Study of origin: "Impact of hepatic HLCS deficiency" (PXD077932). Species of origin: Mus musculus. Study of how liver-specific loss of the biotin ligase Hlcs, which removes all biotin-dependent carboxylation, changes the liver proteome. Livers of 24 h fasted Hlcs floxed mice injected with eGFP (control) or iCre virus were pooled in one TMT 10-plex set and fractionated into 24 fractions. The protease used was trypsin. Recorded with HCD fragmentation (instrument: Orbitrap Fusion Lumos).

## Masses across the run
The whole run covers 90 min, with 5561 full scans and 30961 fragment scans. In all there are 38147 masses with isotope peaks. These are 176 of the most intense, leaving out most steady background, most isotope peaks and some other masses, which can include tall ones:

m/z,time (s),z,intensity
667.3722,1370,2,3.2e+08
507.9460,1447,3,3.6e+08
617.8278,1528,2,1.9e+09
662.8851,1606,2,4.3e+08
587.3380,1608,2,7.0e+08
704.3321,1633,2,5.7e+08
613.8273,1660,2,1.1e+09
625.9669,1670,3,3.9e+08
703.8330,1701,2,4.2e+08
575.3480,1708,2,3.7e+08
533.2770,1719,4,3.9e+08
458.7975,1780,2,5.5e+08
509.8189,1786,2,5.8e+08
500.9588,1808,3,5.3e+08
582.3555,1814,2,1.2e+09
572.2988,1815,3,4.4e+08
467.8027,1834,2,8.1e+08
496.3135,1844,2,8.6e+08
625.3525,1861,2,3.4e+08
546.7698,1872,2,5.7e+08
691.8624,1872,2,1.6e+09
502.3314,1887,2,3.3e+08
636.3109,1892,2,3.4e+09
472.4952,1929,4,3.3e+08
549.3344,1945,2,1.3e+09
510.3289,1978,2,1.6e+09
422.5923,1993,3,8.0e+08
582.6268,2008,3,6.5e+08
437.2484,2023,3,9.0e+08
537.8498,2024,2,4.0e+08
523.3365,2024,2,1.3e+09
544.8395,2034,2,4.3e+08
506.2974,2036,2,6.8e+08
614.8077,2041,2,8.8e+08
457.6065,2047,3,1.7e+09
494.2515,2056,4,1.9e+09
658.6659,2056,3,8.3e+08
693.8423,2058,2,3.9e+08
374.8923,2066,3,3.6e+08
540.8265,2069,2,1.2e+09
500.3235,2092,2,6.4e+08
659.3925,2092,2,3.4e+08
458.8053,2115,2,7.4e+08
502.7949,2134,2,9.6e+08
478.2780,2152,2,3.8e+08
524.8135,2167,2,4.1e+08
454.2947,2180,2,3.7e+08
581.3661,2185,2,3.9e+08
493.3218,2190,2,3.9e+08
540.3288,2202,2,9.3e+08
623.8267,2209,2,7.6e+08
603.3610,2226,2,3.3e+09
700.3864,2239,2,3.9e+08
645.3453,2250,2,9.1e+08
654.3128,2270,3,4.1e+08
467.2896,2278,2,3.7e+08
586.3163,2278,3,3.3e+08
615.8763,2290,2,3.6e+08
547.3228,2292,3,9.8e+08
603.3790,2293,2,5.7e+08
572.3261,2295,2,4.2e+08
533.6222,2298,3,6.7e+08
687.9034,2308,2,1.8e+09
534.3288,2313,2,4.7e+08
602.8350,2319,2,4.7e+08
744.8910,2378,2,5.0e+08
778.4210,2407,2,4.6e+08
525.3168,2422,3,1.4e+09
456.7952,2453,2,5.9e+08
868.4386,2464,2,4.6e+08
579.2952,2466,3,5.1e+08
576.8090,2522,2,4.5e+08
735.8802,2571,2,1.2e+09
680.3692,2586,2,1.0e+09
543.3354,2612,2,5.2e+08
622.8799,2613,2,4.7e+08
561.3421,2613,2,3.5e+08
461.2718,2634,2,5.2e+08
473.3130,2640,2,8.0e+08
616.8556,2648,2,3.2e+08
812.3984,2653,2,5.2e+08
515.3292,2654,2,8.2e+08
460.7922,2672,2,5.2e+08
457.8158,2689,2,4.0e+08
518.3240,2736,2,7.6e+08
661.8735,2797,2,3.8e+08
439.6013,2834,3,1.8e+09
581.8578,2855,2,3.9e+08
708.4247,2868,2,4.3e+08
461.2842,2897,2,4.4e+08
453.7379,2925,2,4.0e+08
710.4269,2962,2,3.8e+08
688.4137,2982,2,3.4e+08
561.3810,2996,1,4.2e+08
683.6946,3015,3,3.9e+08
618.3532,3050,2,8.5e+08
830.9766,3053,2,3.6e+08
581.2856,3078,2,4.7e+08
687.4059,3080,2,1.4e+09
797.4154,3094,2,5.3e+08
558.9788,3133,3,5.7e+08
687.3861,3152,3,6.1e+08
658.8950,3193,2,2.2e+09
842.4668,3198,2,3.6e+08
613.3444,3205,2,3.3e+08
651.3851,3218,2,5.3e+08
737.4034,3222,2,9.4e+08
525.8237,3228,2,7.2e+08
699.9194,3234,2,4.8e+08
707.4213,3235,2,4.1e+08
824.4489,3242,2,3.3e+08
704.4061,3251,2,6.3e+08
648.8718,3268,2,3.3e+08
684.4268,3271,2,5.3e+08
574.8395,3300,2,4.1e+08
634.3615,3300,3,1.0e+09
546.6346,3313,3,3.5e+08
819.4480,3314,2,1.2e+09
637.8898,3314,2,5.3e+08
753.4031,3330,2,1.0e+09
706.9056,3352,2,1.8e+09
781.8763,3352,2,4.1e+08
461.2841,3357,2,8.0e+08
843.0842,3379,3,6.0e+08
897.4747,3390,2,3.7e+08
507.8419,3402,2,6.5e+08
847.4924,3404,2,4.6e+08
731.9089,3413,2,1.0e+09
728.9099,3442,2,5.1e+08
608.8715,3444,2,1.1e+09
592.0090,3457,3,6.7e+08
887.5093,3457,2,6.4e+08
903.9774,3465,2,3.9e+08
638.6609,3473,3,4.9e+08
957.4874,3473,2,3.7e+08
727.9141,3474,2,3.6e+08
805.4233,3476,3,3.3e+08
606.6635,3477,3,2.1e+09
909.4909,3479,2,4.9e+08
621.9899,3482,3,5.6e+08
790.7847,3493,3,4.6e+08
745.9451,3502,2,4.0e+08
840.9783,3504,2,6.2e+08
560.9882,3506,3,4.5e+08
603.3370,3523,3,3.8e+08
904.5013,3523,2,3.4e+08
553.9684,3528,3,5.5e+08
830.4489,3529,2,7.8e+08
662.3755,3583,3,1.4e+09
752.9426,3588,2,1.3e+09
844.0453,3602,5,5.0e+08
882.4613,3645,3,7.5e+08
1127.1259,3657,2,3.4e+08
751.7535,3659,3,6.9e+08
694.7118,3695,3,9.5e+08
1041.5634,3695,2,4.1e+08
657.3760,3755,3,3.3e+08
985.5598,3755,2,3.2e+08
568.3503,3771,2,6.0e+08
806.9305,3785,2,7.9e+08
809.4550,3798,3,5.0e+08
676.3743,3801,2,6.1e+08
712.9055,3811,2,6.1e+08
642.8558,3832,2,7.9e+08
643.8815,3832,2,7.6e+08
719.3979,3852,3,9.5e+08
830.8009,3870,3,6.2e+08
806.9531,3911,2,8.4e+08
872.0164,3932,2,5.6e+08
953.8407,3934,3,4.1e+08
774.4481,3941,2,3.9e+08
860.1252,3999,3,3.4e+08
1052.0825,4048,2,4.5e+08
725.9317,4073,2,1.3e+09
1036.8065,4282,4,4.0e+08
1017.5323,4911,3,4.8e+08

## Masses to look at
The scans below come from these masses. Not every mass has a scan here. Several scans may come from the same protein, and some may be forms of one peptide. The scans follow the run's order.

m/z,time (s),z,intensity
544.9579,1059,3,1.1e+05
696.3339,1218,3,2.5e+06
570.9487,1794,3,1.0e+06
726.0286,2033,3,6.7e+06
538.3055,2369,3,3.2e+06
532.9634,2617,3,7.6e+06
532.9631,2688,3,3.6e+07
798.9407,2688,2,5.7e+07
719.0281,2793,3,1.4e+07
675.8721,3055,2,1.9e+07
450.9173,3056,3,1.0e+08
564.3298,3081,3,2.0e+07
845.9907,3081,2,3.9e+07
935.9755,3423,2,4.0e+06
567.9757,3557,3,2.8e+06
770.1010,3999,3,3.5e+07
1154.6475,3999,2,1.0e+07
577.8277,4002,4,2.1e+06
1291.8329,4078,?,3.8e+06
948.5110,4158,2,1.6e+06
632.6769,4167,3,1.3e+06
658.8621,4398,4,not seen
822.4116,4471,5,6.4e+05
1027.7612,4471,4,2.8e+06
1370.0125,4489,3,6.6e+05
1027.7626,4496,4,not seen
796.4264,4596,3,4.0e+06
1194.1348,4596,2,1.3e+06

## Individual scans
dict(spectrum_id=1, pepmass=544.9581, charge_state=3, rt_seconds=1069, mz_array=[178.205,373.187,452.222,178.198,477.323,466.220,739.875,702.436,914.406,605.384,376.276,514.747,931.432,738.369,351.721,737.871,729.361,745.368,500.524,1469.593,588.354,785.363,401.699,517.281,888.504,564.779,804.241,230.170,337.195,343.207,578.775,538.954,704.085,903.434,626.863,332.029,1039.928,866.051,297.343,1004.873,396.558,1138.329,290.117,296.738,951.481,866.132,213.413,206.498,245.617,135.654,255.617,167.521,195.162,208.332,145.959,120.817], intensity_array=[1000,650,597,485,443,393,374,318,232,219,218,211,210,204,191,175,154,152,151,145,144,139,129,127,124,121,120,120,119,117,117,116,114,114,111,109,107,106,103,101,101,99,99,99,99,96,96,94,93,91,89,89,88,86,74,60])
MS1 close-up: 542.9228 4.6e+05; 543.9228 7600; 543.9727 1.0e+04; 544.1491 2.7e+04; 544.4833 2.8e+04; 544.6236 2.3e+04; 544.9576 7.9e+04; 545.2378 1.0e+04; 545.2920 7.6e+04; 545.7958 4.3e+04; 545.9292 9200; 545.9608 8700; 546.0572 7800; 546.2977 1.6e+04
Rank 1: (tmt)-DREDGEPQTK(tmt)
Assignment confidence: 99%
Ion assignments: 230.170 cleaved tag; 343.207 y(4)-NH3++; 351.721 y(4)++; 373.187 b(4)++; 376.276 y(1); 401.699 b(5)++; 466.220 b(6)++; 477.323 y(2); 514.747 b(7)++; 538.954 precursor-H2O+++; 578.775 b(8)++; 588.354 y(3)-NH3; 605.384 y(3); 702.436 y(4); 745.368 b(4); 785.363 b(5)-NH3; 888.504 y(6); 903.434 a(6); 914.406 b(6)-NH3; 931.432 b(6)

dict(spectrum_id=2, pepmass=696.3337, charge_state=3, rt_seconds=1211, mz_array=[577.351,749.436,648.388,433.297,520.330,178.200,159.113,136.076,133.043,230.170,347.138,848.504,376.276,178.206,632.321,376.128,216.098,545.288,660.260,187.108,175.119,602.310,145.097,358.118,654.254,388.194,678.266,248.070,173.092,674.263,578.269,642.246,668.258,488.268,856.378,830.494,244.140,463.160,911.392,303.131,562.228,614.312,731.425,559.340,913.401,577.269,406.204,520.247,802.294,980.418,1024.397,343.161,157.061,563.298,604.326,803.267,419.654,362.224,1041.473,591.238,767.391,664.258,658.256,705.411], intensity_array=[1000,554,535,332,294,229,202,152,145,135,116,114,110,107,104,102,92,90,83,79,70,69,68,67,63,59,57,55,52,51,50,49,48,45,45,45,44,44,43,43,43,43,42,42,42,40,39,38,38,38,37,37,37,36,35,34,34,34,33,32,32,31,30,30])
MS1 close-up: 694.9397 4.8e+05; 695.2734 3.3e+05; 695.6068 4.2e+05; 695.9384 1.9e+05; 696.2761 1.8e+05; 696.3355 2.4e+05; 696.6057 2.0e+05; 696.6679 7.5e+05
Rank 1: SVC(cam)SQSSSNSSQVTAGSGK(tmt)
Assignment confidence: 99%
Ion assignments: 133.043 C(cam) immonium; 145.097 int(TA-CO); 159.113 a(2); 173.092 int(TA); 187.108 b(2); 216.098 int(SQ); 230.170 cleaved tag; 248.070 int(C(cam)S); 303.131 int(SQS); 347.138 b(3); 358.118 int(C(cam)SQ-H2O); 376.128 int(C(cam)SQ); 376.276 y(1); 433.297 y(2); 463.160 int(C(cam)SQS); 520.330 y(3); 559.340 y(4)-H2O; 562.228 b(5); 577.351 y(4); 648.388 y(5); 731.425 y(6)-H2O; 749.436 y(6); 830.494 y(7)-H2O; 848.504 y(7); 1024.397 b(10)

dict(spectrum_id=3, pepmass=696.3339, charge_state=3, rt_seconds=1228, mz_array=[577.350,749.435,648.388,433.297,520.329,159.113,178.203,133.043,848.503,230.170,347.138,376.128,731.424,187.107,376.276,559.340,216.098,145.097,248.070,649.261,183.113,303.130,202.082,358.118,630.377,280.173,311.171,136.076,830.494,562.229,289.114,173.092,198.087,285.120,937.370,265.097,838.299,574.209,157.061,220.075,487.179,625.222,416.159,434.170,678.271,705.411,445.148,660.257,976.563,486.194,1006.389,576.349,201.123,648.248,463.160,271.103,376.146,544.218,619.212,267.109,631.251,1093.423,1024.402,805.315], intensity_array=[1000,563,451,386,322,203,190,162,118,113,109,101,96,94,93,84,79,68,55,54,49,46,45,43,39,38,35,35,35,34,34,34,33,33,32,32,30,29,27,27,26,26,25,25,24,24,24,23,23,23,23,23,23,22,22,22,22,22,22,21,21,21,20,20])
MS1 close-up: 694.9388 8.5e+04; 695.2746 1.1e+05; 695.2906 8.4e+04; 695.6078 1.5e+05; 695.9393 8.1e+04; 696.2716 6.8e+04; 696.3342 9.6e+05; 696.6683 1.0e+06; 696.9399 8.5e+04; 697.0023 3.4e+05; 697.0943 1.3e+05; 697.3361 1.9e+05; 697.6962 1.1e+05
The same precursor as scan 2 and at about the same time. The peaks in common include scan 2's b(10), y(1), y(2), y(3), y(4), y(5), y(6) and y(7).
Rank 1: SVC(cam)SQSSSNSSQVTAGSGK(tmt)
Assignment confidence: 99%
Ion assignments: 133.043 C(cam) immonium; 145.097 int(TA-CO); 159.113 a(2); 173.092 int(TA); 183.113 int(VT-H2O); 187.107 b(2); 198.087 int(SQ-H2O); 201.123 int(VT); 202.082 int(SN); 216.098 int(SQ); 220.075 int(C(cam)S-CO); 230.170 cleaved tag; 248.070 int(C(cam)S); 271.103 int(SSN-H2O); 280.173 y(4)-H2O++; 285.120 int(SQS-H2O); 289.114 int(SSN); 303.130 int(SQS); 347.138 b(3); 358.118 int(C(cam)SQ-H2O); 376.128 int(C(cam)SQ); 376.146 int(SSSN); 376.276 y(1); 416.159 b(4)-H2O; 433.297 y(2); 434.170 b(4); 463.160 int(C(cam)SQS); 520.329 y(3); 544.218 b(5)-H2O; 559.340 y(4)-H2O; 562.229 b(5); 577.350 y(4); 630.377 y(5)-H2O; 631.251 b(6)-H2O; 648.388 y(5); 649.261 b(6); 731.424 y(6)-H2O; 749.435 y(6); 805.315 b(8)-H2O; 830.494 y(7)-H2O; 848.503 y(7); 937.370 b(9); 976.563 y(8); 1006.389 b(10)-H2O; 1024.402 b(10); 1093.423 b(11)-H2O

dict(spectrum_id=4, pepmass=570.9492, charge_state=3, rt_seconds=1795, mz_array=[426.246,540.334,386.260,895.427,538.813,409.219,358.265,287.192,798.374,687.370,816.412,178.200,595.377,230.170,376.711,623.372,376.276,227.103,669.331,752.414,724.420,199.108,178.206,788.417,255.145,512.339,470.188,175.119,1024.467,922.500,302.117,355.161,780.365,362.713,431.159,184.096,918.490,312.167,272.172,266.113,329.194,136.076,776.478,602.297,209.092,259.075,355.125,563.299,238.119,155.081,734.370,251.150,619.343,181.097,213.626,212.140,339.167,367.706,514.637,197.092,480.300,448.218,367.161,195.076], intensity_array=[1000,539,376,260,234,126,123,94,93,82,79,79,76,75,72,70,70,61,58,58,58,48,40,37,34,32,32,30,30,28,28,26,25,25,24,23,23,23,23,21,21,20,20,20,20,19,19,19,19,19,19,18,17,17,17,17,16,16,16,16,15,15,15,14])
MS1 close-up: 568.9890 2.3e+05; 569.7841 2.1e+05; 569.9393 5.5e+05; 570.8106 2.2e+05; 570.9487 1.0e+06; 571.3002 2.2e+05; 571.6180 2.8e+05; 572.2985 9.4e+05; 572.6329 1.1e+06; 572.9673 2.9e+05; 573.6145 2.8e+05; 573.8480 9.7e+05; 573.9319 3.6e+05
Rank 1: (tmt)-GVPGM(ox)EPEQDPGPR
Assignment confidence: 99%
Ion assignments: 155.081 int(PG); 175.119 y(1); 199.108 int(EP-CO); 209.092 int(EP-H2O); 213.626 y(4)++; 227.103 int(EP); 230.170 cleaved tag; 255.145 y(2)-NH3; 272.172 y(2); 287.192 b(1); 302.117 int(PGM(ox)); 312.167 y(3)-NH3; 329.194 y(3); 355.161 int(PEQ); 358.265 a(2); 367.161 int(DPGP); 386.260 b(2); 409.219 y(4)-NH3; 426.246 y(4); 431.159 int(PGM(ox)E); 448.218 y(8)++; 470.188 int(PEQD); 512.339 a(4); 540.334 b(4); 623.372 b(5)-CH4SO; 669.331 y(6); 687.370 b(5); 752.414 b(6)-CH4SO; 780.365 y(7)-H2O; 788.417 a(6); 798.374 y(7); 816.412 b(6); 895.427 y(8); 1024.467 y(9)

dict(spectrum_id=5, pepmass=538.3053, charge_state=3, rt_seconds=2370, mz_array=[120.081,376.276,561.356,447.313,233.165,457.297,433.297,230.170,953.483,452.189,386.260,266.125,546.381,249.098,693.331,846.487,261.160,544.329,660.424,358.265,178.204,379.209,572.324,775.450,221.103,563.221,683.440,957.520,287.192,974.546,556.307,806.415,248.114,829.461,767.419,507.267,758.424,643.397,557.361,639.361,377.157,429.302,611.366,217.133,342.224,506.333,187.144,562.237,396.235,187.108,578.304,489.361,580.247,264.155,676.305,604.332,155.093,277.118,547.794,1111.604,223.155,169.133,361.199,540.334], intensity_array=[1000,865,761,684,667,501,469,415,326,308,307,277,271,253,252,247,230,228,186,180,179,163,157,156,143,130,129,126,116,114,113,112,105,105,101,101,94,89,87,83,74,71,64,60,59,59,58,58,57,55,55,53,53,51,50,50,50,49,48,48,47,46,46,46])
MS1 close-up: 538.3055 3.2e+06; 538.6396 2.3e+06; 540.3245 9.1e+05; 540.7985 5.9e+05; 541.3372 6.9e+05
Rank 1: FLLQHQADVNAK(tmt)
Assignment confidence: 99%
Ion assignments: 120.081 F immonium; 230.170 cleaved tag; 233.165 a(2); 261.160 b(2); 266.125 int(QH); 358.265 y(1)-H2O; 376.276 y(1); 379.209 int(LQH); 429.302 y(2)-H2O; 447.313 y(2); 452.189 int(HQAD); 507.267 int(LQHQ); 544.329 y(3)-NH3; 547.794 y(8)-NH3++; 556.307 y(8)++; 561.356 y(3); 611.366 a(5); 639.361 b(5); 643.397 y(4)-NH3; 660.424 y(4); 758.424 y(5)-NH3; 767.419 b(6); 775.450 y(5); 829.461 y(6)-NH3; 846.487 y(6); 953.483 b(8); 957.520 y(7)-NH3; 974.546 y(7); 1111.604 y(8)

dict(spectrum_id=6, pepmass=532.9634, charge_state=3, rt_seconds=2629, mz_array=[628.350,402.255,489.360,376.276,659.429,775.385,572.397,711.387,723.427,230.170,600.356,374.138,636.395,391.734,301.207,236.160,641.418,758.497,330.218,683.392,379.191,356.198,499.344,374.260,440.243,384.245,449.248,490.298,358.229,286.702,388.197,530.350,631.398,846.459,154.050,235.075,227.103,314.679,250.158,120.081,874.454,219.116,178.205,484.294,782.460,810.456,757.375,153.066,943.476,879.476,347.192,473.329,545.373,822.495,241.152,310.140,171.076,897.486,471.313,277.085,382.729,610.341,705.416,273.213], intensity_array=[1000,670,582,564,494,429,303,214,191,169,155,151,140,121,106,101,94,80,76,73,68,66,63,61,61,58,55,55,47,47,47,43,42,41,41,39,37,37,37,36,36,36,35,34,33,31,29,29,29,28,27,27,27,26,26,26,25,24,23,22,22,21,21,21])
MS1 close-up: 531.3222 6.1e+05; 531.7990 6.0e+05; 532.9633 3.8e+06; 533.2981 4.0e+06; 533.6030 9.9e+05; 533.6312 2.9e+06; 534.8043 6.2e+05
Rank 1: (tmt)-ATPEM(ox)VSM(ox)LK(tmt)
Assignment confidence: 99%
Ion assignments: 227.103 int(PE); 230.170 cleaved tag; 235.075 int(SM(ox)); 273.213 a(1); 277.085 int(EM(ox)); 301.207 b(1); 374.138 int(PEM(ox)); 374.260 a(2); 376.276 y(1); 384.245 b(2)-H2O; 402.255 b(2); 471.313 a(3); 489.360 y(2); 572.397 y(3)-CH4SO; 600.356 a(4); 610.341 b(4)-H2O; 628.350 b(4); 636.395 y(3); 659.429 y(4)-CH4SO; 705.416 y(4)-H2O; 711.387 b(5)-CH4SO; 723.427 y(4); 757.375 b(5)-H2O; 758.497 y(5)-CH4SO; 775.385 b(5); 810.456 b(6)-CH4SO; 822.495 y(5); 846.459 a(6); 874.454 b(6); 897.486 b(7)-CH4SO; 943.476 b(7)-H2O

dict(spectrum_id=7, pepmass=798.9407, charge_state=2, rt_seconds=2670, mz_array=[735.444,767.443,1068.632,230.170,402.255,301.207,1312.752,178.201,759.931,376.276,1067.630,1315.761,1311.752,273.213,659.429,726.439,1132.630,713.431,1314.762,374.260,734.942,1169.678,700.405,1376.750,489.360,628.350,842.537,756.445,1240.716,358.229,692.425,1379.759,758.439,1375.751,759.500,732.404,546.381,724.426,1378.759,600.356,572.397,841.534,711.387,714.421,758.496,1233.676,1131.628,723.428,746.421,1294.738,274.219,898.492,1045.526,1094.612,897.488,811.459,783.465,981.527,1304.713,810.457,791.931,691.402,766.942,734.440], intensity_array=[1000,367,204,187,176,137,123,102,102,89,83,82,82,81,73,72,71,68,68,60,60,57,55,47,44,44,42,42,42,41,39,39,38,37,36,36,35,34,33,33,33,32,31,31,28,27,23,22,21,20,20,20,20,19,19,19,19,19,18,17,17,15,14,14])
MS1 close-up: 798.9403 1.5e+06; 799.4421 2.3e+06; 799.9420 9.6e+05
The same neutral mass as scan 6, in a different charge state. Shared peaks include scan 6's b(1), b(2), b(4), y(1), y(2) and y(4).
Rank 1: (tmt)-ATPEM(ox)VSM(ox)LK(tmt)
Assignment confidence: 90%
Ion assignments: 230.170 cleaved tag; 273.213 a(1); 301.207 b(1); 374.260 a(2); 376.276 y(1); 402.255 b(2); 489.360 y(2); 572.397 y(3)-CH4SO; 600.356 a(4); 628.350 b(4); 659.429 y(4)-CH4SO; 711.387 b(5)-CH4SO; 723.428 y(4); 758.496 y(5)-CH4SO; 766.942 precursor-CH4SO++; 810.457 b(6)-CH4SO; 897.488 b(7)-CH4SO; 898.492 b(7)-CH4SO M+1; 1131.628 y(8)-CH4SO

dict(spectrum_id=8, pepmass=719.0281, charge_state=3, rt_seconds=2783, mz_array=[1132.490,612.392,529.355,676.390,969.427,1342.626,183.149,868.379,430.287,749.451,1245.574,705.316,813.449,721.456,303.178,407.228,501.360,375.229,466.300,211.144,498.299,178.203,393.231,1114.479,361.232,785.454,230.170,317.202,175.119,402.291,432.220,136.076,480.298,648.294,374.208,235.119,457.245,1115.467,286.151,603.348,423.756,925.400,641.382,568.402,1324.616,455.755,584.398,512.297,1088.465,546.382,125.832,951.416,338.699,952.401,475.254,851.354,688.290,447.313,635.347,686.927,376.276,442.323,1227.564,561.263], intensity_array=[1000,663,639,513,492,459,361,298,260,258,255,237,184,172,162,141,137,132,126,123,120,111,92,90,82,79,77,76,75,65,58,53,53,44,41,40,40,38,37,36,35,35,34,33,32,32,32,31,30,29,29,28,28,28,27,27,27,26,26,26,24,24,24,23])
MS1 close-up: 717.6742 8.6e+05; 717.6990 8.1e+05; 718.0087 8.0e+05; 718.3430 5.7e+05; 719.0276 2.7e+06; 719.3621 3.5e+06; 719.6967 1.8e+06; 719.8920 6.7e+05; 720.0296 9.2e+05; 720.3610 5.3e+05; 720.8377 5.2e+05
Rank 1: (tmt)-SLVM(ox)HPIYTYGSEEQR
Assignment confidence: 99%
Ion assignments: 136.076 Y immonium; 175.119 y(1); 183.149 int(PI-CO); 211.144 int(PI); 230.170 cleaved tag; 235.119 int(HP); 286.151 y(2)-NH3; 303.178 y(2); 317.202 b(1); 374.208 int(PIY); 402.291 a(2); 407.228 b(5)++; 430.287 b(2); 432.220 y(3); 455.755 b(6)++; 475.254 int(PIYT); 501.360 a(3); 512.297 b(7)++; 529.355 b(3); 561.263 y(4); 612.392 b(4)-CH4SO; 635.347 b(9)-H2O++; 648.294 y(5); 676.390 b(4); 688.290 y(6)-NH3; 705.316 y(6); 749.451 b(5)-CH4SO; 785.454 a(5); 813.449 b(5); 851.354 y(7)-NH3; 868.379 y(7); 951.416 y(8)-H2O; 952.401 y(8)-NH3; 969.427 y(8); 1114.479 y(9)-H2O; 1115.467 y(9)-NH3; 1132.490 y(9); 1227.564 y(10)-H2O; 1245.574 y(10); 1324.616 y(11)-H2O; 1342.626 y(11)

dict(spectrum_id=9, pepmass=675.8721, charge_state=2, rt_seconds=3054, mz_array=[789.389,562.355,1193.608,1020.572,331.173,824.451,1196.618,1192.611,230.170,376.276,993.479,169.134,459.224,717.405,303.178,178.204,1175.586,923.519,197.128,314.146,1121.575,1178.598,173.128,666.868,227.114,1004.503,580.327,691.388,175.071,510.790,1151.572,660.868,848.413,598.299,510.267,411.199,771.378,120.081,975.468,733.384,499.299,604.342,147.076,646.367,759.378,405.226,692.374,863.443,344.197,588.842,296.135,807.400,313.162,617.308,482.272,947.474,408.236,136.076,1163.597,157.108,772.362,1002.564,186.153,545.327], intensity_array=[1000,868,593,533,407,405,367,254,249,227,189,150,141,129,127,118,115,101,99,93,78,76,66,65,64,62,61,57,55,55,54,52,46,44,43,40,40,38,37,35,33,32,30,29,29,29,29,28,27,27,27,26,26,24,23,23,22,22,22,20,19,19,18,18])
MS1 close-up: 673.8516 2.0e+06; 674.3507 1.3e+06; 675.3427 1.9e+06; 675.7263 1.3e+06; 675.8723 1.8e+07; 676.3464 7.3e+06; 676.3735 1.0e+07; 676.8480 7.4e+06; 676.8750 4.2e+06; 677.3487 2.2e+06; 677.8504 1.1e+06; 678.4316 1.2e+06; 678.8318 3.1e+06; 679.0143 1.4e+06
Rank 1: SSRPVFDWK(tmt)
Assignment confidence: 99%
Ion assignments: 120.081 F immonium; 147.076 a(2); 169.134 int(PV-CO); 175.071 b(2); 197.128 int(PV); 230.170 cleaved tag; 303.178 a(3); 313.162 b(3)-H2O; 314.146 b(3)-NH3; 331.173 b(3); 344.197 int(PVF); 376.276 y(1); 411.199 b(4)-NH3; 459.224 int(PVFD); 510.267 b(5)-NH3; 510.790 y(6)++; 545.327 y(2)-NH3; 562.355 y(2); 580.327 y(7)-NH3++; 588.842 y(7)++; 666.868 precursor-H2O++; 771.378 b(7)-H2O; 772.362 b(7)-NH3; 789.389 b(7); 824.451 y(4); 923.519 y(5); 947.474 a(8); 975.468 b(8); 1002.564 y(6)-H2O; 1020.572 y(6)

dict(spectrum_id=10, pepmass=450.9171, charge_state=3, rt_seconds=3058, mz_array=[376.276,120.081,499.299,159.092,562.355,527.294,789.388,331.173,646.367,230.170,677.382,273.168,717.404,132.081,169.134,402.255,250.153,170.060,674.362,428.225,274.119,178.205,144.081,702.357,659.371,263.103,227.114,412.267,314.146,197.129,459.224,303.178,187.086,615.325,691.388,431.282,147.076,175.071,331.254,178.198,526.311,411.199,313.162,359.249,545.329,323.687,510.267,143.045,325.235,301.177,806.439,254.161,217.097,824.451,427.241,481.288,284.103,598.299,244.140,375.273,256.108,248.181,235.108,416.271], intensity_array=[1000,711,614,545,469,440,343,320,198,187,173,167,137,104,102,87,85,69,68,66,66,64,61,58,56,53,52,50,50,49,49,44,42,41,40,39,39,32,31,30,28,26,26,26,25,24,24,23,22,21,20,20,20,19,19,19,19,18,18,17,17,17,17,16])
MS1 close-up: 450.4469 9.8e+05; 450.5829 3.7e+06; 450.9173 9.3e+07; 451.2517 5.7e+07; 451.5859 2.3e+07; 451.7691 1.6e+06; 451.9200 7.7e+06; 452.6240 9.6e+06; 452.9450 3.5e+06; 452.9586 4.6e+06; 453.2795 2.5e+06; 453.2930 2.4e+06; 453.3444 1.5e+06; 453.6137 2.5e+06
The same neutral mass as scan 9, at another charge and at about the same time. The peaks in common include scan 9's b(2), b(3), b(7), y(1), y(2) and y(4).
Rank 1: SSRPVFDWK(tmt)
Assignment confidence: 99%
Ion assignments: 120.081 F immonium; 147.076 a(2); 159.092 W immonium; 169.134 int(PV-CO); 175.071 b(2); 197.129 int(PV); 230.170 cleaved tag; 235.108 int(FD-CO); 244.140 int(SR); 254.161 int(RP); 263.103 int(FD); 273.168 y(2)-NH3++; 303.178 a(3); 313.162 b(3)-H2O; 314.146 b(3)-NH3; 331.173 b(3); 359.249 y(1)-NH3; 376.276 y(1); 411.199 b(4)-NH3; 428.225 b(4); 459.224 int(PVFD); 499.299 a(5); 510.267 b(5)-NH3; 527.294 b(5); 545.329 y(2)-NH3; 562.355 y(2); 646.367 a(6); 659.371 y(3)-H2O; 674.362 b(6); 677.382 y(3); 789.388 b(7); 806.439 y(4)-H2O; 824.451 y(4)

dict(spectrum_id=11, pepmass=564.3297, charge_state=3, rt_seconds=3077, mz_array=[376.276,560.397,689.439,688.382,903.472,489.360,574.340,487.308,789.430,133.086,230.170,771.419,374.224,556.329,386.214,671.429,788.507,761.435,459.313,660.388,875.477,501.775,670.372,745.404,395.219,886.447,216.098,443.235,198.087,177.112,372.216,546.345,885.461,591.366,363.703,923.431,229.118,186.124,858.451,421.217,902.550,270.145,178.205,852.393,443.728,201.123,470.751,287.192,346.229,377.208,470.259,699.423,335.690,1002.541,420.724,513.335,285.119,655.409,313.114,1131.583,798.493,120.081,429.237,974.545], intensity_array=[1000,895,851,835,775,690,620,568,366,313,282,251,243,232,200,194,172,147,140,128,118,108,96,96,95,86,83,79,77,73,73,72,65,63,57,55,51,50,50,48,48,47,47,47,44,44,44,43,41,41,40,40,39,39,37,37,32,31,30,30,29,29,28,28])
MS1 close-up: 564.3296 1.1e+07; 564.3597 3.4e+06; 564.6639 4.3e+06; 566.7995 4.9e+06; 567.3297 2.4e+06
Rank 1: (tmt)-GSLSNTNVEALK(tmt)
Assignment confidence: 99%
Ion assignments: 198.087 int(NT-H2O); 201.123 int(SL); 216.098 int(NT); 229.118 int(VE); 230.170 cleaved tag; 287.192 b(1); 346.229 a(2); 374.224 b(2); 376.276 y(1); 459.313 a(3); 487.308 b(3); 489.360 y(2); 546.345 a(4); 556.329 b(4)-H2O; 560.397 y(3); 574.340 b(4); 660.388 a(5); 670.372 b(5)-H2O; 671.429 y(4)-H2O; 688.382 b(5); 689.439 y(4); 761.435 a(6); 771.419 b(6)-H2O; 788.507 y(5); 789.430 b(6); 875.477 a(7); 885.461 b(7)-H2O; 886.447 b(7)-NH3; 902.550 y(6); 903.472 b(7); 974.545 a(8); 1002.541 b(8); 1131.583 b(9)

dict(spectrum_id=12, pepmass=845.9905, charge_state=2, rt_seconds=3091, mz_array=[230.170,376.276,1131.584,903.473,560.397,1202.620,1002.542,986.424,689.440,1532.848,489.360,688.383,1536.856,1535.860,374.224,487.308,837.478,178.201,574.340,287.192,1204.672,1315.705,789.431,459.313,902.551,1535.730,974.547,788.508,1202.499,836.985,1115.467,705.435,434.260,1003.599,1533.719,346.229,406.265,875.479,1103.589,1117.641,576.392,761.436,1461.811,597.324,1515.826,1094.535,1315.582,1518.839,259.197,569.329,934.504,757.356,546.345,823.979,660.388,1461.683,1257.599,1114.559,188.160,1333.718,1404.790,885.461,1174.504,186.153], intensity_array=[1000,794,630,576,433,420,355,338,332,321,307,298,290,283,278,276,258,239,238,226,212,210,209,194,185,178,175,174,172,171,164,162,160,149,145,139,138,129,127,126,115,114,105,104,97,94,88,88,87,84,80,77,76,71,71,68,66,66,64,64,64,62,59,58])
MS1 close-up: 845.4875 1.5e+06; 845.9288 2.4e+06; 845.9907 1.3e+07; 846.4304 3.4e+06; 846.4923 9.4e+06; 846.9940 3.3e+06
Same neutral mass as scan 11, in a different charge state and at about the same time. Shared peaks include that scan's b(8), b(9), y(1), y(2), y(3), y(4), y(5) and y(6).
Rank 1: (tmt)-GSLSNTNVEALK(tmt)
Assignment confidence: 99%
Ion assignments: 230.170 cleaved tag; 259.197 a(1); 287.192 b(1); 346.229 a(2); 374.224 b(2); 376.276 y(1); 459.313 a(3); 487.308 b(3); 489.360 y(2); 546.345 a(4); 560.397 y(3); 574.340 b(4); 660.388 a(5); 688.383 b(5); 689.440 y(4); 761.436 a(6); 788.508 y(5); 789.431 b(6); 836.985 precursor-H2O++; 837.478 precursor-NH3++; 875.479 a(7); 885.461 b(7)-H2O; 902.551 y(6); 903.473 b(7); 974.547 a(8); 1002.542 b(8); 1003.599 y(7); 1103.589 a(9); 1114.559 b(9)-NH3; 1117.641 y(8); 1131.584 b(9); 1202.620 b(10); 1204.672 y(9); 1315.705 b(11); 1404.790 y(11)
Apparently also in the isolation window: (tmt)-GFYC(cam)NDESIK(tmt) (2+), giving 434.260 b(2); 576.392 y(3); 597.324 b(3); 705.435 y(4); 757.356 b(4); 934.504 y(6); 986.424 b(6); 1094.535 y(7); 1115.467 b(7); 1202.499 b(8); 1257.599 y(8); 1315.582 b(9)

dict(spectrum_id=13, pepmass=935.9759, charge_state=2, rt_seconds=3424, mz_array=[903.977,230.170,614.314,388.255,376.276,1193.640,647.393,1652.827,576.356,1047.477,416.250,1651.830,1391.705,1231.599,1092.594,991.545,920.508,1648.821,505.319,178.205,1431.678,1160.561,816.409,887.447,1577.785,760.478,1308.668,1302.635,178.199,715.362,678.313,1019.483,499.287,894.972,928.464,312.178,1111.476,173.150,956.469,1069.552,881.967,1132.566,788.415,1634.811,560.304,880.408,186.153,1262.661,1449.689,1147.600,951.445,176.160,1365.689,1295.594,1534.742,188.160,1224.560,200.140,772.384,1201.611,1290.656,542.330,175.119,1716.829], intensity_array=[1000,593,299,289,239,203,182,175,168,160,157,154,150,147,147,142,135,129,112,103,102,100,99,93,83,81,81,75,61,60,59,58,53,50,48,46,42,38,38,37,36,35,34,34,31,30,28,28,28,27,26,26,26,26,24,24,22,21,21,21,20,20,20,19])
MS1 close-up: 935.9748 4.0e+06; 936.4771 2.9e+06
Rank 1: (tmt)-WM(ox)DTTAC(cam)LAAEK(tmt)
Assignment confidence: 99%
Ion assignments: 230.170 cleaved tag; 376.276 y(1); 388.255 a(1); 416.250 b(1); 499.287 b(2)-CH4SO; 505.319 y(2); 576.356 y(3); 614.314 b(3)-CH4SO; 647.393 y(4); 678.313 b(3); 715.362 b(4)-CH4SO; 760.478 y(5); 816.409 b(5)-CH4SO; 880.408 b(5); 887.447 b(6)-CH4SO; 903.977 precursor-CH4SO++; 920.508 y(6); 951.445 b(6); 991.545 y(7); 1047.477 b(7)-CH4SO; 1092.594 y(8); 1111.476 b(7); 1160.561 b(8)-CH4SO; 1193.640 y(9); 1224.560 b(8); 1231.599 b(9)-CH4SO; 1290.656 y(10)-H2O; 1295.594 b(9); 1302.635 b(10)-CH4SO; 1308.668 y(10); 1391.705 y(11)-CH4SO; 1431.678 b(11)-CH4SO

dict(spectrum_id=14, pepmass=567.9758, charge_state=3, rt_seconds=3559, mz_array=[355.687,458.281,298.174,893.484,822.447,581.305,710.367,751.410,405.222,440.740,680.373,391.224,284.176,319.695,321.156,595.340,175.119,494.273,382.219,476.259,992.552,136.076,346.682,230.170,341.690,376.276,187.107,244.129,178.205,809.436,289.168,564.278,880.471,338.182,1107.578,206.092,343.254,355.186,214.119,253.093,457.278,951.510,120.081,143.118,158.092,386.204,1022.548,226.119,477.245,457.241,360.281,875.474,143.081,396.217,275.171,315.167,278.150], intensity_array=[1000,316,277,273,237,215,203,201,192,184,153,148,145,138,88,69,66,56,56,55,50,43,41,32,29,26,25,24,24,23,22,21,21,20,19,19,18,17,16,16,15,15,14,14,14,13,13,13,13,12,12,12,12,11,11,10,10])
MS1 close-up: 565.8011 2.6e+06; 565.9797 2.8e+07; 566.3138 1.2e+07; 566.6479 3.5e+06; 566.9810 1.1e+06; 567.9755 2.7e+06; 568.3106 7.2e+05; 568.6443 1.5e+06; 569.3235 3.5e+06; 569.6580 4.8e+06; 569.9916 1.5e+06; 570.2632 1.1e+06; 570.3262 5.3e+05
Rank 1: (tmt)-LDHDVAAAVSGVYR
Assignment confidence: 99%
Ion assignments: 136.076 Y immonium; 143.081 int(AA); 158.092 y(1)-NH3; 175.119 y(1); 187.107 int(VS); 214.119 int(AAA); 226.119 int(VSG-H2O); 230.170 cleaved tag; 244.129 int(VSG); 253.093 int(DH); 289.168 b(3)-H2O++; 298.174 b(3)++; 315.167 int(AVSG); 321.156 y(2)-NH3; 338.182 y(2); 343.254 b(1); 346.682 b(4)-H2O++; 355.687 b(4)++; 396.217 b(5)-H2O++; 405.222 b(5)++; 440.740 b(6)++; 458.281 b(2); 476.259 b(7)++; 477.245 y(4)-NH3; 494.273 y(4); 564.278 y(5)-NH3; 581.305 y(5); 595.340 b(3); 680.373 y(6); 710.367 b(4); 751.410 y(7); 809.436 b(5); 822.447 y(8); 875.474 y(9)-H2O; 880.471 b(6); 893.484 y(9); 951.510 b(7); 992.552 y(10); 1022.548 b(8); 1107.578 y(11)

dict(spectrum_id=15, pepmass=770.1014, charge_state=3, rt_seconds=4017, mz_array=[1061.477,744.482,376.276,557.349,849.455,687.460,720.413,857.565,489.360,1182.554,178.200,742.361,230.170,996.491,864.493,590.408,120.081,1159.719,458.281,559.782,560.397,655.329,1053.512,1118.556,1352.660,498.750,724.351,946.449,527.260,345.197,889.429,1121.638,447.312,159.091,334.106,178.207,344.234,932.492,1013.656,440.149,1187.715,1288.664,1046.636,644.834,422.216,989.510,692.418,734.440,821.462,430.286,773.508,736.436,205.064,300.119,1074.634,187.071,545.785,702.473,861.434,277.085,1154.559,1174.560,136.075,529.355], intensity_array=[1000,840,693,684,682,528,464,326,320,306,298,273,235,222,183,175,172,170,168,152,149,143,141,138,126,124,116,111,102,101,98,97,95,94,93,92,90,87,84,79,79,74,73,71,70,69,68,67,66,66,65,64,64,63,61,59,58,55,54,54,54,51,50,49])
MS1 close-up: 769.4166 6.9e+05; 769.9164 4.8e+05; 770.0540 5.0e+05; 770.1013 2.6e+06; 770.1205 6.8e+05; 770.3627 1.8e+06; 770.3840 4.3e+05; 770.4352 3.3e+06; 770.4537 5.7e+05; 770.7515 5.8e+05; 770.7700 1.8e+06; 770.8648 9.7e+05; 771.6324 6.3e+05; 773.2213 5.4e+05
Rank 1: (tmt)-DIVYEM(ox)GELGVLGPTIK(tmt)
Assignment confidence: 99%
Ion assignments: 136.075 Y immonium; 187.071 int(GE); 205.064 int(M(ox)G); 230.170 cleaved tag; 277.085 int(EM(ox)); 334.106 int(EM(ox)G); 344.234 y(4)++; 345.197 b(1); 376.276 y(1); 430.286 a(2); 440.149 int(YEM(ox)); 458.281 b(2); 489.360 y(2); 529.355 a(3); 557.349 b(3); 590.408 y(3); 687.460 y(4); 692.418 a(4); 720.413 b(4); 744.482 y(5); 821.462 a(5); 849.455 b(5); 857.565 y(6); 932.492 b(6)-CH4SO; 989.510 b(7)-CH4SO; 996.491 b(6); 1013.656 y(8); 1053.512 b(7); 1118.556 b(8)-CH4SO; 1154.559 a(8); 1182.554 b(8); 1288.664 b(10)-CH4SO; 1352.660 b(10)

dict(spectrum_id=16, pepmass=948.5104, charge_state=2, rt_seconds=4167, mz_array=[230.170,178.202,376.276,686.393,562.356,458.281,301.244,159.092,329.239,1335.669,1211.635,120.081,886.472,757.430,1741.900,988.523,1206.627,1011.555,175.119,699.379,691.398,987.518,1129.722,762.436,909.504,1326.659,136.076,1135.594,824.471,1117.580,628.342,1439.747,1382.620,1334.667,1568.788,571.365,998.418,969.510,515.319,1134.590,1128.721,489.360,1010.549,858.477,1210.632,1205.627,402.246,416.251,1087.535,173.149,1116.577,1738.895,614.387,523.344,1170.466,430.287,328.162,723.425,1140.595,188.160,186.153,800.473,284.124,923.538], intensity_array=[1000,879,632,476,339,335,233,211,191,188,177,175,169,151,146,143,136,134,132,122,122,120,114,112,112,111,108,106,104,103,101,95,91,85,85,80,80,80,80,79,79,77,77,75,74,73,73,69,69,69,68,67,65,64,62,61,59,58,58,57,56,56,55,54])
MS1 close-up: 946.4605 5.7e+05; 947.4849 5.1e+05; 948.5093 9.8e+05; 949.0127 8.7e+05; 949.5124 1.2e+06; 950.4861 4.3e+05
Rank 1: (tmt)-VELDAETFAEWK(tmt)
Assignment confidence: 99%
Ion assignments: 120.081 F immonium; 159.092 W immonium; 230.170 cleaved tag; 301.244 a(1); 329.239 b(1); 376.276 y(1); 430.287 a(2); 458.281 b(2); 562.356 y(2); 571.365 b(3); 686.393 b(4); 691.398 y(3); 757.430 b(5); 762.436 y(4); 858.477 a(6); 886.472 b(6); 909.504 y(5); 969.510 b(7)-H2O; 987.518 b(7); 988.523 b(7) M+1; 1010.549 y(6); 1116.577 b(8)-H2O; 1134.590 b(8); 1135.594 b(8) M+1; 1205.627 b(9); 1210.632 y(8); 1334.667 b(10)

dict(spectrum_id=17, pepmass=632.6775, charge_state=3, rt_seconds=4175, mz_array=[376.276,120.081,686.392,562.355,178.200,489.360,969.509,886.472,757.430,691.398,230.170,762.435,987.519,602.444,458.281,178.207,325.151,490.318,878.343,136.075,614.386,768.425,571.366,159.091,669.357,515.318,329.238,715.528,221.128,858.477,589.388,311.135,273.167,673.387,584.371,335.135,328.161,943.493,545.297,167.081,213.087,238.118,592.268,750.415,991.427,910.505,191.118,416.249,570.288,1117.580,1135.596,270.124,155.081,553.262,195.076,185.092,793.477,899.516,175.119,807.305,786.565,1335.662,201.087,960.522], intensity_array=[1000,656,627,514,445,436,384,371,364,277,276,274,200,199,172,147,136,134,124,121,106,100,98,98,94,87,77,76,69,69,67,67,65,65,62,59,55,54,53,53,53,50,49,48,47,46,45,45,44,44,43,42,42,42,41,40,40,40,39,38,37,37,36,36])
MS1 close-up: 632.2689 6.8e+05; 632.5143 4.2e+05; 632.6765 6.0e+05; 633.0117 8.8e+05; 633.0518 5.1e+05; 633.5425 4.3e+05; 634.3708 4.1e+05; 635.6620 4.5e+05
The same neutral mass as scan 16, in a different charge state and at about the same time. Recurring here: that scan's b(4), b(5), b(6), b(7), y(1), y(2), y(3) and y(4).
Rank 1: (tmt)-VELDAETFAEWK(tmt)
Assignment confidence: 99%
Ion assignments: 120.081 F immonium; 159.091 W immonium; 201.087 int(AE); 230.170 cleaved tag; 273.167 y(2)-NH3++; 329.238 b(1); 376.276 y(1); 458.281 b(2); 562.355 y(2); 571.366 b(3); 673.387 y(3)-H2O; 686.392 b(4); 691.398 y(3); 757.430 b(5); 762.435 y(4); 858.477 a(6); 886.472 b(6); 969.509 b(7)-H2O; 987.519 b(7)

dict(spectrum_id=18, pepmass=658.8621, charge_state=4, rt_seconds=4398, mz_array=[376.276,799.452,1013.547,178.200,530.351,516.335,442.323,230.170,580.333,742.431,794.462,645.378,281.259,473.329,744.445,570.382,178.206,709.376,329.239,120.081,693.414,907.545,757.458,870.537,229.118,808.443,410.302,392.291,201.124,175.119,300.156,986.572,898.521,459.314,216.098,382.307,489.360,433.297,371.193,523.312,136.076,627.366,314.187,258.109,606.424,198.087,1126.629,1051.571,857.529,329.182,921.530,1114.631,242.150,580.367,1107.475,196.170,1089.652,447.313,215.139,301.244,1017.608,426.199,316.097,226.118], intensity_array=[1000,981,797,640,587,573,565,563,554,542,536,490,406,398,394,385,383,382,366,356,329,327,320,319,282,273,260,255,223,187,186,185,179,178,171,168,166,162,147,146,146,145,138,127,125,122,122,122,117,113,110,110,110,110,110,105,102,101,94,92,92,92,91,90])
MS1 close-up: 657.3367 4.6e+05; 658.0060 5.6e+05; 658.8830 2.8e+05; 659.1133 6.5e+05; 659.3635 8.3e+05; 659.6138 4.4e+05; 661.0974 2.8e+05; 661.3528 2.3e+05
Rank 1: (tmt)-VIQGDGVDINTLQEIVEGM(ox)K(tmt)
Assignment confidence: 99%
Ion assignments: 230.170 cleaved tag; 301.244 a(1); 329.182 int(INT); 329.239 b(1); 371.193 int(LQE); 376.276 y(1); 442.323 b(2); 459.314 y(2)-CH4SO; 516.335 y(3)-CH4SO; 523.312 y(2); 570.382 b(3); 580.333 y(3); 645.378 y(4)-CH4SO; 709.376 y(4); 742.431 b(5); 744.445 y(5)-CH4SO; 799.452 b(6); 808.443 y(5); 857.529 y(6)-CH4SO; 898.521 b(7); 921.530 y(6); 986.572 y(7)-CH4SO; 1013.547 b(8); 1114.631 y(8)-CH4SO; 1126.629 b(9)

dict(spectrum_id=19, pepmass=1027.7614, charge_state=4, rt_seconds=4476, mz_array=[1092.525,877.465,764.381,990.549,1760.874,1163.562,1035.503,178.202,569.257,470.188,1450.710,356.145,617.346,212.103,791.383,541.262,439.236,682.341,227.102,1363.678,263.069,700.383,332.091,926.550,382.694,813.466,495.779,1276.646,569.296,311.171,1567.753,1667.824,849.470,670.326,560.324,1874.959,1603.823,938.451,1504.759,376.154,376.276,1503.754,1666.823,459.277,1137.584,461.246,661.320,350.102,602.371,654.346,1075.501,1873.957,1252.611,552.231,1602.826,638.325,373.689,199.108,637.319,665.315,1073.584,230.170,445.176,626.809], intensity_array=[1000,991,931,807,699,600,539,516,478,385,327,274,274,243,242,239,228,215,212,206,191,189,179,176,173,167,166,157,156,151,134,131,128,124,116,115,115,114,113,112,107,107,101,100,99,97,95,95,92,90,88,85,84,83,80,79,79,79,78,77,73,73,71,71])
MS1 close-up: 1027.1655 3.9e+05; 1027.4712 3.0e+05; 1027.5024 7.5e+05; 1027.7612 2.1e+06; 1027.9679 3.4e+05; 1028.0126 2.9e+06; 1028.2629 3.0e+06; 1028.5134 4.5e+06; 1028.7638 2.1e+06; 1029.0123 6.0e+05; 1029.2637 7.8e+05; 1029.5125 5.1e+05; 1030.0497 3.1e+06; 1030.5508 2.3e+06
Rank 1: (tmt)-ASATGM(ox)IIM(ox)DSVEVPEENVLPNVSSLAGPFGC(cam)LNTAR
Assignment confidence: 99%
Ion assignments: 199.108 int(PE-CO); 212.103 int(PN); 227.102 int(PE); 230.170 cleaved tag; 263.069 int(M(ox)D); 311.171 int(PNV); 332.091 int(M(ox)DS-H2O); 350.102 int(M(ox)DS); 356.145 int(PEE); 376.154 int(IM(ox)D); 459.277 b(3); 461.246 y(4); 470.188 int(PEEN); 560.324 b(4); 569.257 int(PEENV); 617.346 b(5); 682.341 y(13)++; 700.383 b(6)-CH4SO; 764.381 b(6); 791.383 y(7); 813.466 b(7)-CH4SO; 849.470 a(7); 877.465 b(7); 926.550 b(8)-CH4SO; 938.451 y(8); 990.549 b(8); 1035.503 y(9); 1073.584 b(9)-CH4SO; 1075.501 y(10)-NH3; 1092.525 y(10); 1137.584 b(9); 1163.562 y(11); 1252.611 b(10); 1276.646 y(12); 1363.678 y(13); 1450.710 y(14); 1503.754 b(13)-CH4SO; 1504.759 b(13)-CH4SO M+1; 1567.753 b(13); 1602.826 b(14)-CH4SO; 1603.823 b(14)-CH4SO M+1; 1666.823 b(14); 1667.824 b(14) M+1; 1760.874 y(17); 1873.957 y(18); 1874.959 y(18) M+1

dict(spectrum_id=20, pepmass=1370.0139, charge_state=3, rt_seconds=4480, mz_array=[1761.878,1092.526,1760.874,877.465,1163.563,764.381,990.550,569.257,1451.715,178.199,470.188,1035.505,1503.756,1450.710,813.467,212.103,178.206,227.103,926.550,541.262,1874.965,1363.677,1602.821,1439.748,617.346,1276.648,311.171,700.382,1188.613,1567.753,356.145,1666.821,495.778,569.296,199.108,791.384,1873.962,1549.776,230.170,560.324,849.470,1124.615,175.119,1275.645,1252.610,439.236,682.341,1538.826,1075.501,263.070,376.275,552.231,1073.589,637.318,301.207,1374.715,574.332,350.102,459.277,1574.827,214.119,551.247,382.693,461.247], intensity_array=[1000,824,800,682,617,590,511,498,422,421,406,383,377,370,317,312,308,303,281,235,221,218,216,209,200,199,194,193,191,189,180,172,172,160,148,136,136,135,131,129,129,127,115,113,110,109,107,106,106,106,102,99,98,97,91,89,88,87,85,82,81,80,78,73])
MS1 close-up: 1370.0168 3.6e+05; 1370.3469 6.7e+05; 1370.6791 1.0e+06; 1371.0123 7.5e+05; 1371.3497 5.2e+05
The same neutral mass as scan 19, in a different charge state and at about the same time. The peaks in common include that scan's y(10), y(11), y(12), y(13), y(13)++, y(14), y(17) and y(18).
Rank 1: (tmt)-ASATGM(ox)IIM(ox)DSVEVPEENVLPNVSSLAGPFGC(cam)LNTAR
Assignment confidence: 99%
Ion assignments: 175.119 y(1); 199.108 int(PE-CO); 212.103 int(PN); 214.119 int(NV); 227.103 int(PE); 230.170 cleaved tag; 263.070 int(M(ox)D); 301.207 b(1); 311.171 int(PNV); 350.102 int(M(ox)DS); 356.145 int(PEE); 459.277 b(3); 461.247 y(4); 470.188 int(PEEN); 560.324 b(4); 569.257 int(PEENV); 574.332 y(5); 617.346 b(5); 682.341 y(13)++; 700.382 b(6)-CH4SO; 764.381 b(6); 791.384 y(7); 813.467 b(7)-CH4SO; 849.470 a(7); 877.465 b(7); 926.550 b(8)-CH4SO; 990.550 b(8); 1035.505 y(9); 1073.589 b(9)-CH4SO; 1075.501 y(10)-NH3; 1092.526 y(10); 1163.563 y(11); 1188.613 b(10)-CH4SO; 1252.610 b(10); 1275.645 b(11)-CH4SO; 1276.648 y(12); 1363.677 y(13); 1374.715 b(12)-CH4SO; 1450.710 y(14); 1451.715 y(14) M+1; 1503.756 b(13)-CH4SO; 1549.776 y(15); 1567.753 b(13); 1602.821 b(14)-CH4SO; 1666.821 b(14); 1760.874 y(17); 1761.878 y(17) M+1; 1873.962 y(18); 1874.965 y(18) M+1

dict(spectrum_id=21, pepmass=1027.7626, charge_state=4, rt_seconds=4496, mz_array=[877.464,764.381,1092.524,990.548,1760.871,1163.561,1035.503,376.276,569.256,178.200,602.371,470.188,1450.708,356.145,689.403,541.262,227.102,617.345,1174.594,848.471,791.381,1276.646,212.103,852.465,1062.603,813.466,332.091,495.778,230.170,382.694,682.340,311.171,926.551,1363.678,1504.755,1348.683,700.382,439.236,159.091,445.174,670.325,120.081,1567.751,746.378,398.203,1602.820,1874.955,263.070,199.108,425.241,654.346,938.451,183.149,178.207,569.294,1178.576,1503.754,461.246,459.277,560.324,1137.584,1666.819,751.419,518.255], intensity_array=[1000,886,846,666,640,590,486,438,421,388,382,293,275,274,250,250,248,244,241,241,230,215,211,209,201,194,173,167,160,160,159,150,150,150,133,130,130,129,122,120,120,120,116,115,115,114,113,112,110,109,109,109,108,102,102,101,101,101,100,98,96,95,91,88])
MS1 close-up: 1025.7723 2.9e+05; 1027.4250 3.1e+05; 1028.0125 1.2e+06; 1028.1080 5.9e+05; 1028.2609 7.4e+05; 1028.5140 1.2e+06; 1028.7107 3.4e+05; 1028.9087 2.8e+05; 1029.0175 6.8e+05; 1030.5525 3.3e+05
The same neutral mass as scan 20, at another charge and at about the same time. Shared peaks include that scan's y(9), y(10), y(11), y(12), y(13), y(13)++, y(14) and y(17).
Rank 1: (tmt)-ASATGM(ox)IIM(ox)DSVEVPEENVLPNVSSLAGPFGC(cam)LNTAR
Assignment confidence: 99%
Ion assignments: 120.081 F immonium; 199.108 int(PE-CO); 212.103 int(PN); 227.102 int(PE); 230.170 cleaved tag; 263.070 int(M(ox)D); 311.171 int(PNV); 356.145 int(PEE); 398.203 int(PNVS); 425.241 int(VEVP); 459.277 b(3); 461.246 y(4); 470.188 int(PEEN); 518.255 y(9)++; 560.324 b(4); 569.256 int(PEENV); 617.345 b(5); 682.340 y(13)++; 700.382 b(6)-CH4SO; 764.381 b(6); 791.381 y(7); 813.466 b(7)-CH4SO; 877.464 b(7); 926.551 b(8)-CH4SO; 938.451 y(8); 990.548 b(8); 1035.503 y(9); 1092.524 y(10); 1137.584 b(9); 1163.561 y(11); 1276.646 y(12); 1363.678 y(13); 1450.708 y(14); 1503.754 b(13)-CH4SO; 1504.755 b(13)-CH4SO M+1; 1567.751 b(13); 1602.820 b(14)-CH4SO; 1666.819 b(14); 1760.871 y(17)

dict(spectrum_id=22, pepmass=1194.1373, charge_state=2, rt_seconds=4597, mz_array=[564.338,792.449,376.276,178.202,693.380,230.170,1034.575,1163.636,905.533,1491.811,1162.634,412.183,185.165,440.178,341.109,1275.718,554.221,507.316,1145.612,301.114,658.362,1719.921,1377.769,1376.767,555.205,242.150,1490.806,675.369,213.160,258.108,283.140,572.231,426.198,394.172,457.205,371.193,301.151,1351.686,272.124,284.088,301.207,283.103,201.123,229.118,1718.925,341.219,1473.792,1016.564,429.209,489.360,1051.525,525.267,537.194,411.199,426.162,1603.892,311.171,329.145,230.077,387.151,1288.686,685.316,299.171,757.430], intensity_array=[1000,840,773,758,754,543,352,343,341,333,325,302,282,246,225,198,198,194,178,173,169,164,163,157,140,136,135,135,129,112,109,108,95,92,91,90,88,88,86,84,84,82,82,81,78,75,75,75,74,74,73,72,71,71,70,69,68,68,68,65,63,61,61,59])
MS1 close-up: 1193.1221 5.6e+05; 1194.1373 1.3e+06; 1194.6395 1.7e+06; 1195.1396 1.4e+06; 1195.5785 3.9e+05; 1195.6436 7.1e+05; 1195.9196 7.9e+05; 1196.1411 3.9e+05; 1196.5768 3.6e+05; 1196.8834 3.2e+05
Rank 1: VIQGDGVDINTLQEIVEGMK(tmt)
Assignment confidence: 99%
Ion assignments: 185.165 a(2); 201.123 int(DI-CO); 213.160 b(2); 229.118 int(DI); 230.077 int(GDG); 230.170 cleaved tag; 242.150 int(IQ); 258.108 int(QE); 272.124 int(DGV); 299.171 int(IQG); 301.114 int(QGD); 329.145 int(GDGV); 341.219 b(3); 371.193 int(LQE); 376.276 y(1); 387.151 int(DGVD); 507.316 y(2); 564.338 y(3); 675.369 y(4)-H2O; 693.380 y(4); 792.449 y(5); 905.533 y(6); 1016.564 y(7)-H2O; 1034.575 y(7); 1145.612 y(8)-NH3; 1162.634 y(8); 1163.636 y(8) M+1; 1275.718 y(9); 1376.767 y(10); 1377.769 y(10) M+1; 1473.792 y(11)-NH3; 1490.806 y(11); 1603.892 y(12); 1718.925 y(13)

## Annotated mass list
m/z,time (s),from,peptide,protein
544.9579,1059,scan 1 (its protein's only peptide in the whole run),(tmt)-DREDGEPQTK(tmt),Ccdc12 (rests on one peptide)
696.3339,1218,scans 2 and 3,SVC(cam)SQSSSNSSQVTAGSGK(tmt),Cdkn2aip
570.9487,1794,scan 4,(tmt)-GVPGM(ox)EPEQDPGPR,Bloc1s3
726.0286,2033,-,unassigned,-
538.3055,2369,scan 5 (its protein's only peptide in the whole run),FLLQHQADVNAK(tmt),Ank1 (rests on one peptide)
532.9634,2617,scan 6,(tmt)-ATPEM(ox)VSM(ox)LK(tmt),Gcdh
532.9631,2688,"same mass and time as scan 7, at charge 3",(tmt)-ATPEM(ox)VSM(ox)LK(tmt),Gcdh
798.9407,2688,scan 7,(tmt)-ATPEM(ox)VSM(ox)LK(tmt),Gcdh
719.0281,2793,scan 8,(tmt)-SLVM(ox)HPIYTYGSEEQR,Gcdh
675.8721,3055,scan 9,SSRPVFDWK(tmt),Gcdh
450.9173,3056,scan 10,SSRPVFDWK(tmt),Gcdh
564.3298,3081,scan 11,(tmt)-GSLSNTNVEALK(tmt),Acot12
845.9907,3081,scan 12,(tmt)-GSLSNTNVEALK(tmt),Acot12
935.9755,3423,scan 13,(tmt)-WM(ox)DTTAC(cam)LAAEK(tmt),Acot12
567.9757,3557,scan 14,(tmt)-LDHDVAAAVSGVYR,Bloc1s3
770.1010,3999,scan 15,(tmt)-DIVYEM(ox)GELGVLGPTIK(tmt),Gcdh
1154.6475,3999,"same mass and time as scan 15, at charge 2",(tmt)-DIVYEM(ox)GELGVLGPTIK(tmt),Gcdh
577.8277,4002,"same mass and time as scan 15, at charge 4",(tmt)-DIVYEM(ox)GELGVLGPTIK(tmt),Gcdh
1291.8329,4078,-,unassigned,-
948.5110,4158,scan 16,(tmt)-VELDAETFAEWK(tmt),Naga
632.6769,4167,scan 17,(tmt)-VELDAETFAEWK(tmt),Naga
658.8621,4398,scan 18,(tmt)-VIQGDGVDINTLQEIVEGM(ox)K(tmt),Nampt
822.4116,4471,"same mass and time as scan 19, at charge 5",(tmt)-ASATGM(ox)IIM(ox)DSVEVPEENVLPNVSSLAGPFGC(cam)LNTAR,Gcdh
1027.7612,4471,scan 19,(tmt)-ASATGM(ox)IIM(ox)DSVEVPEENVLPNVSSLAGPFGC(cam)LNTAR,Gcdh
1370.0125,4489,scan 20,(tmt)-ASATGM(ox)IIM(ox)DSVEVPEENVLPNVSSLAGPFGC(cam)LNTAR,Gcdh
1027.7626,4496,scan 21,(tmt)-ASATGM(ox)IIM(ox)DSVEVPEENVLPNVSSLAGPFGC(cam)LNTAR,Gcdh
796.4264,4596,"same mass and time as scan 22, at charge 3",VIQGDGVDINTLQEIVEGMK(tmt),Nampt
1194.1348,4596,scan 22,VIQGDGVDINTLQEIVEGMK(tmt),Nampt

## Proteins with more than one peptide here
- Scans 4 and 14: 2 peptides of Biogenesis of lysosome-related organelles complex 1 subunit 3 (Bloc1s3, Q5U5M8). These scans cover residues 113-126 and 181-194 of its 195 residues.
- Scans 6, 7, 8, 9, 10, 15, 19, 20 and 21: 5 peptides of Glutaryl-CoA dehydrogenase, mitochondrial (Gcdh, Q60759). These scans cover residues 43-51, 95-111, 146-161, 258-294 and 362-371 of its 438 residues.
- Scans 11, 12 and 13: 2 peptides of Acetyl-coenzyme A thioesterase (Acot12, Q9DBK0). These scans cover residues 35-46 and 350-361 of its 556 residues.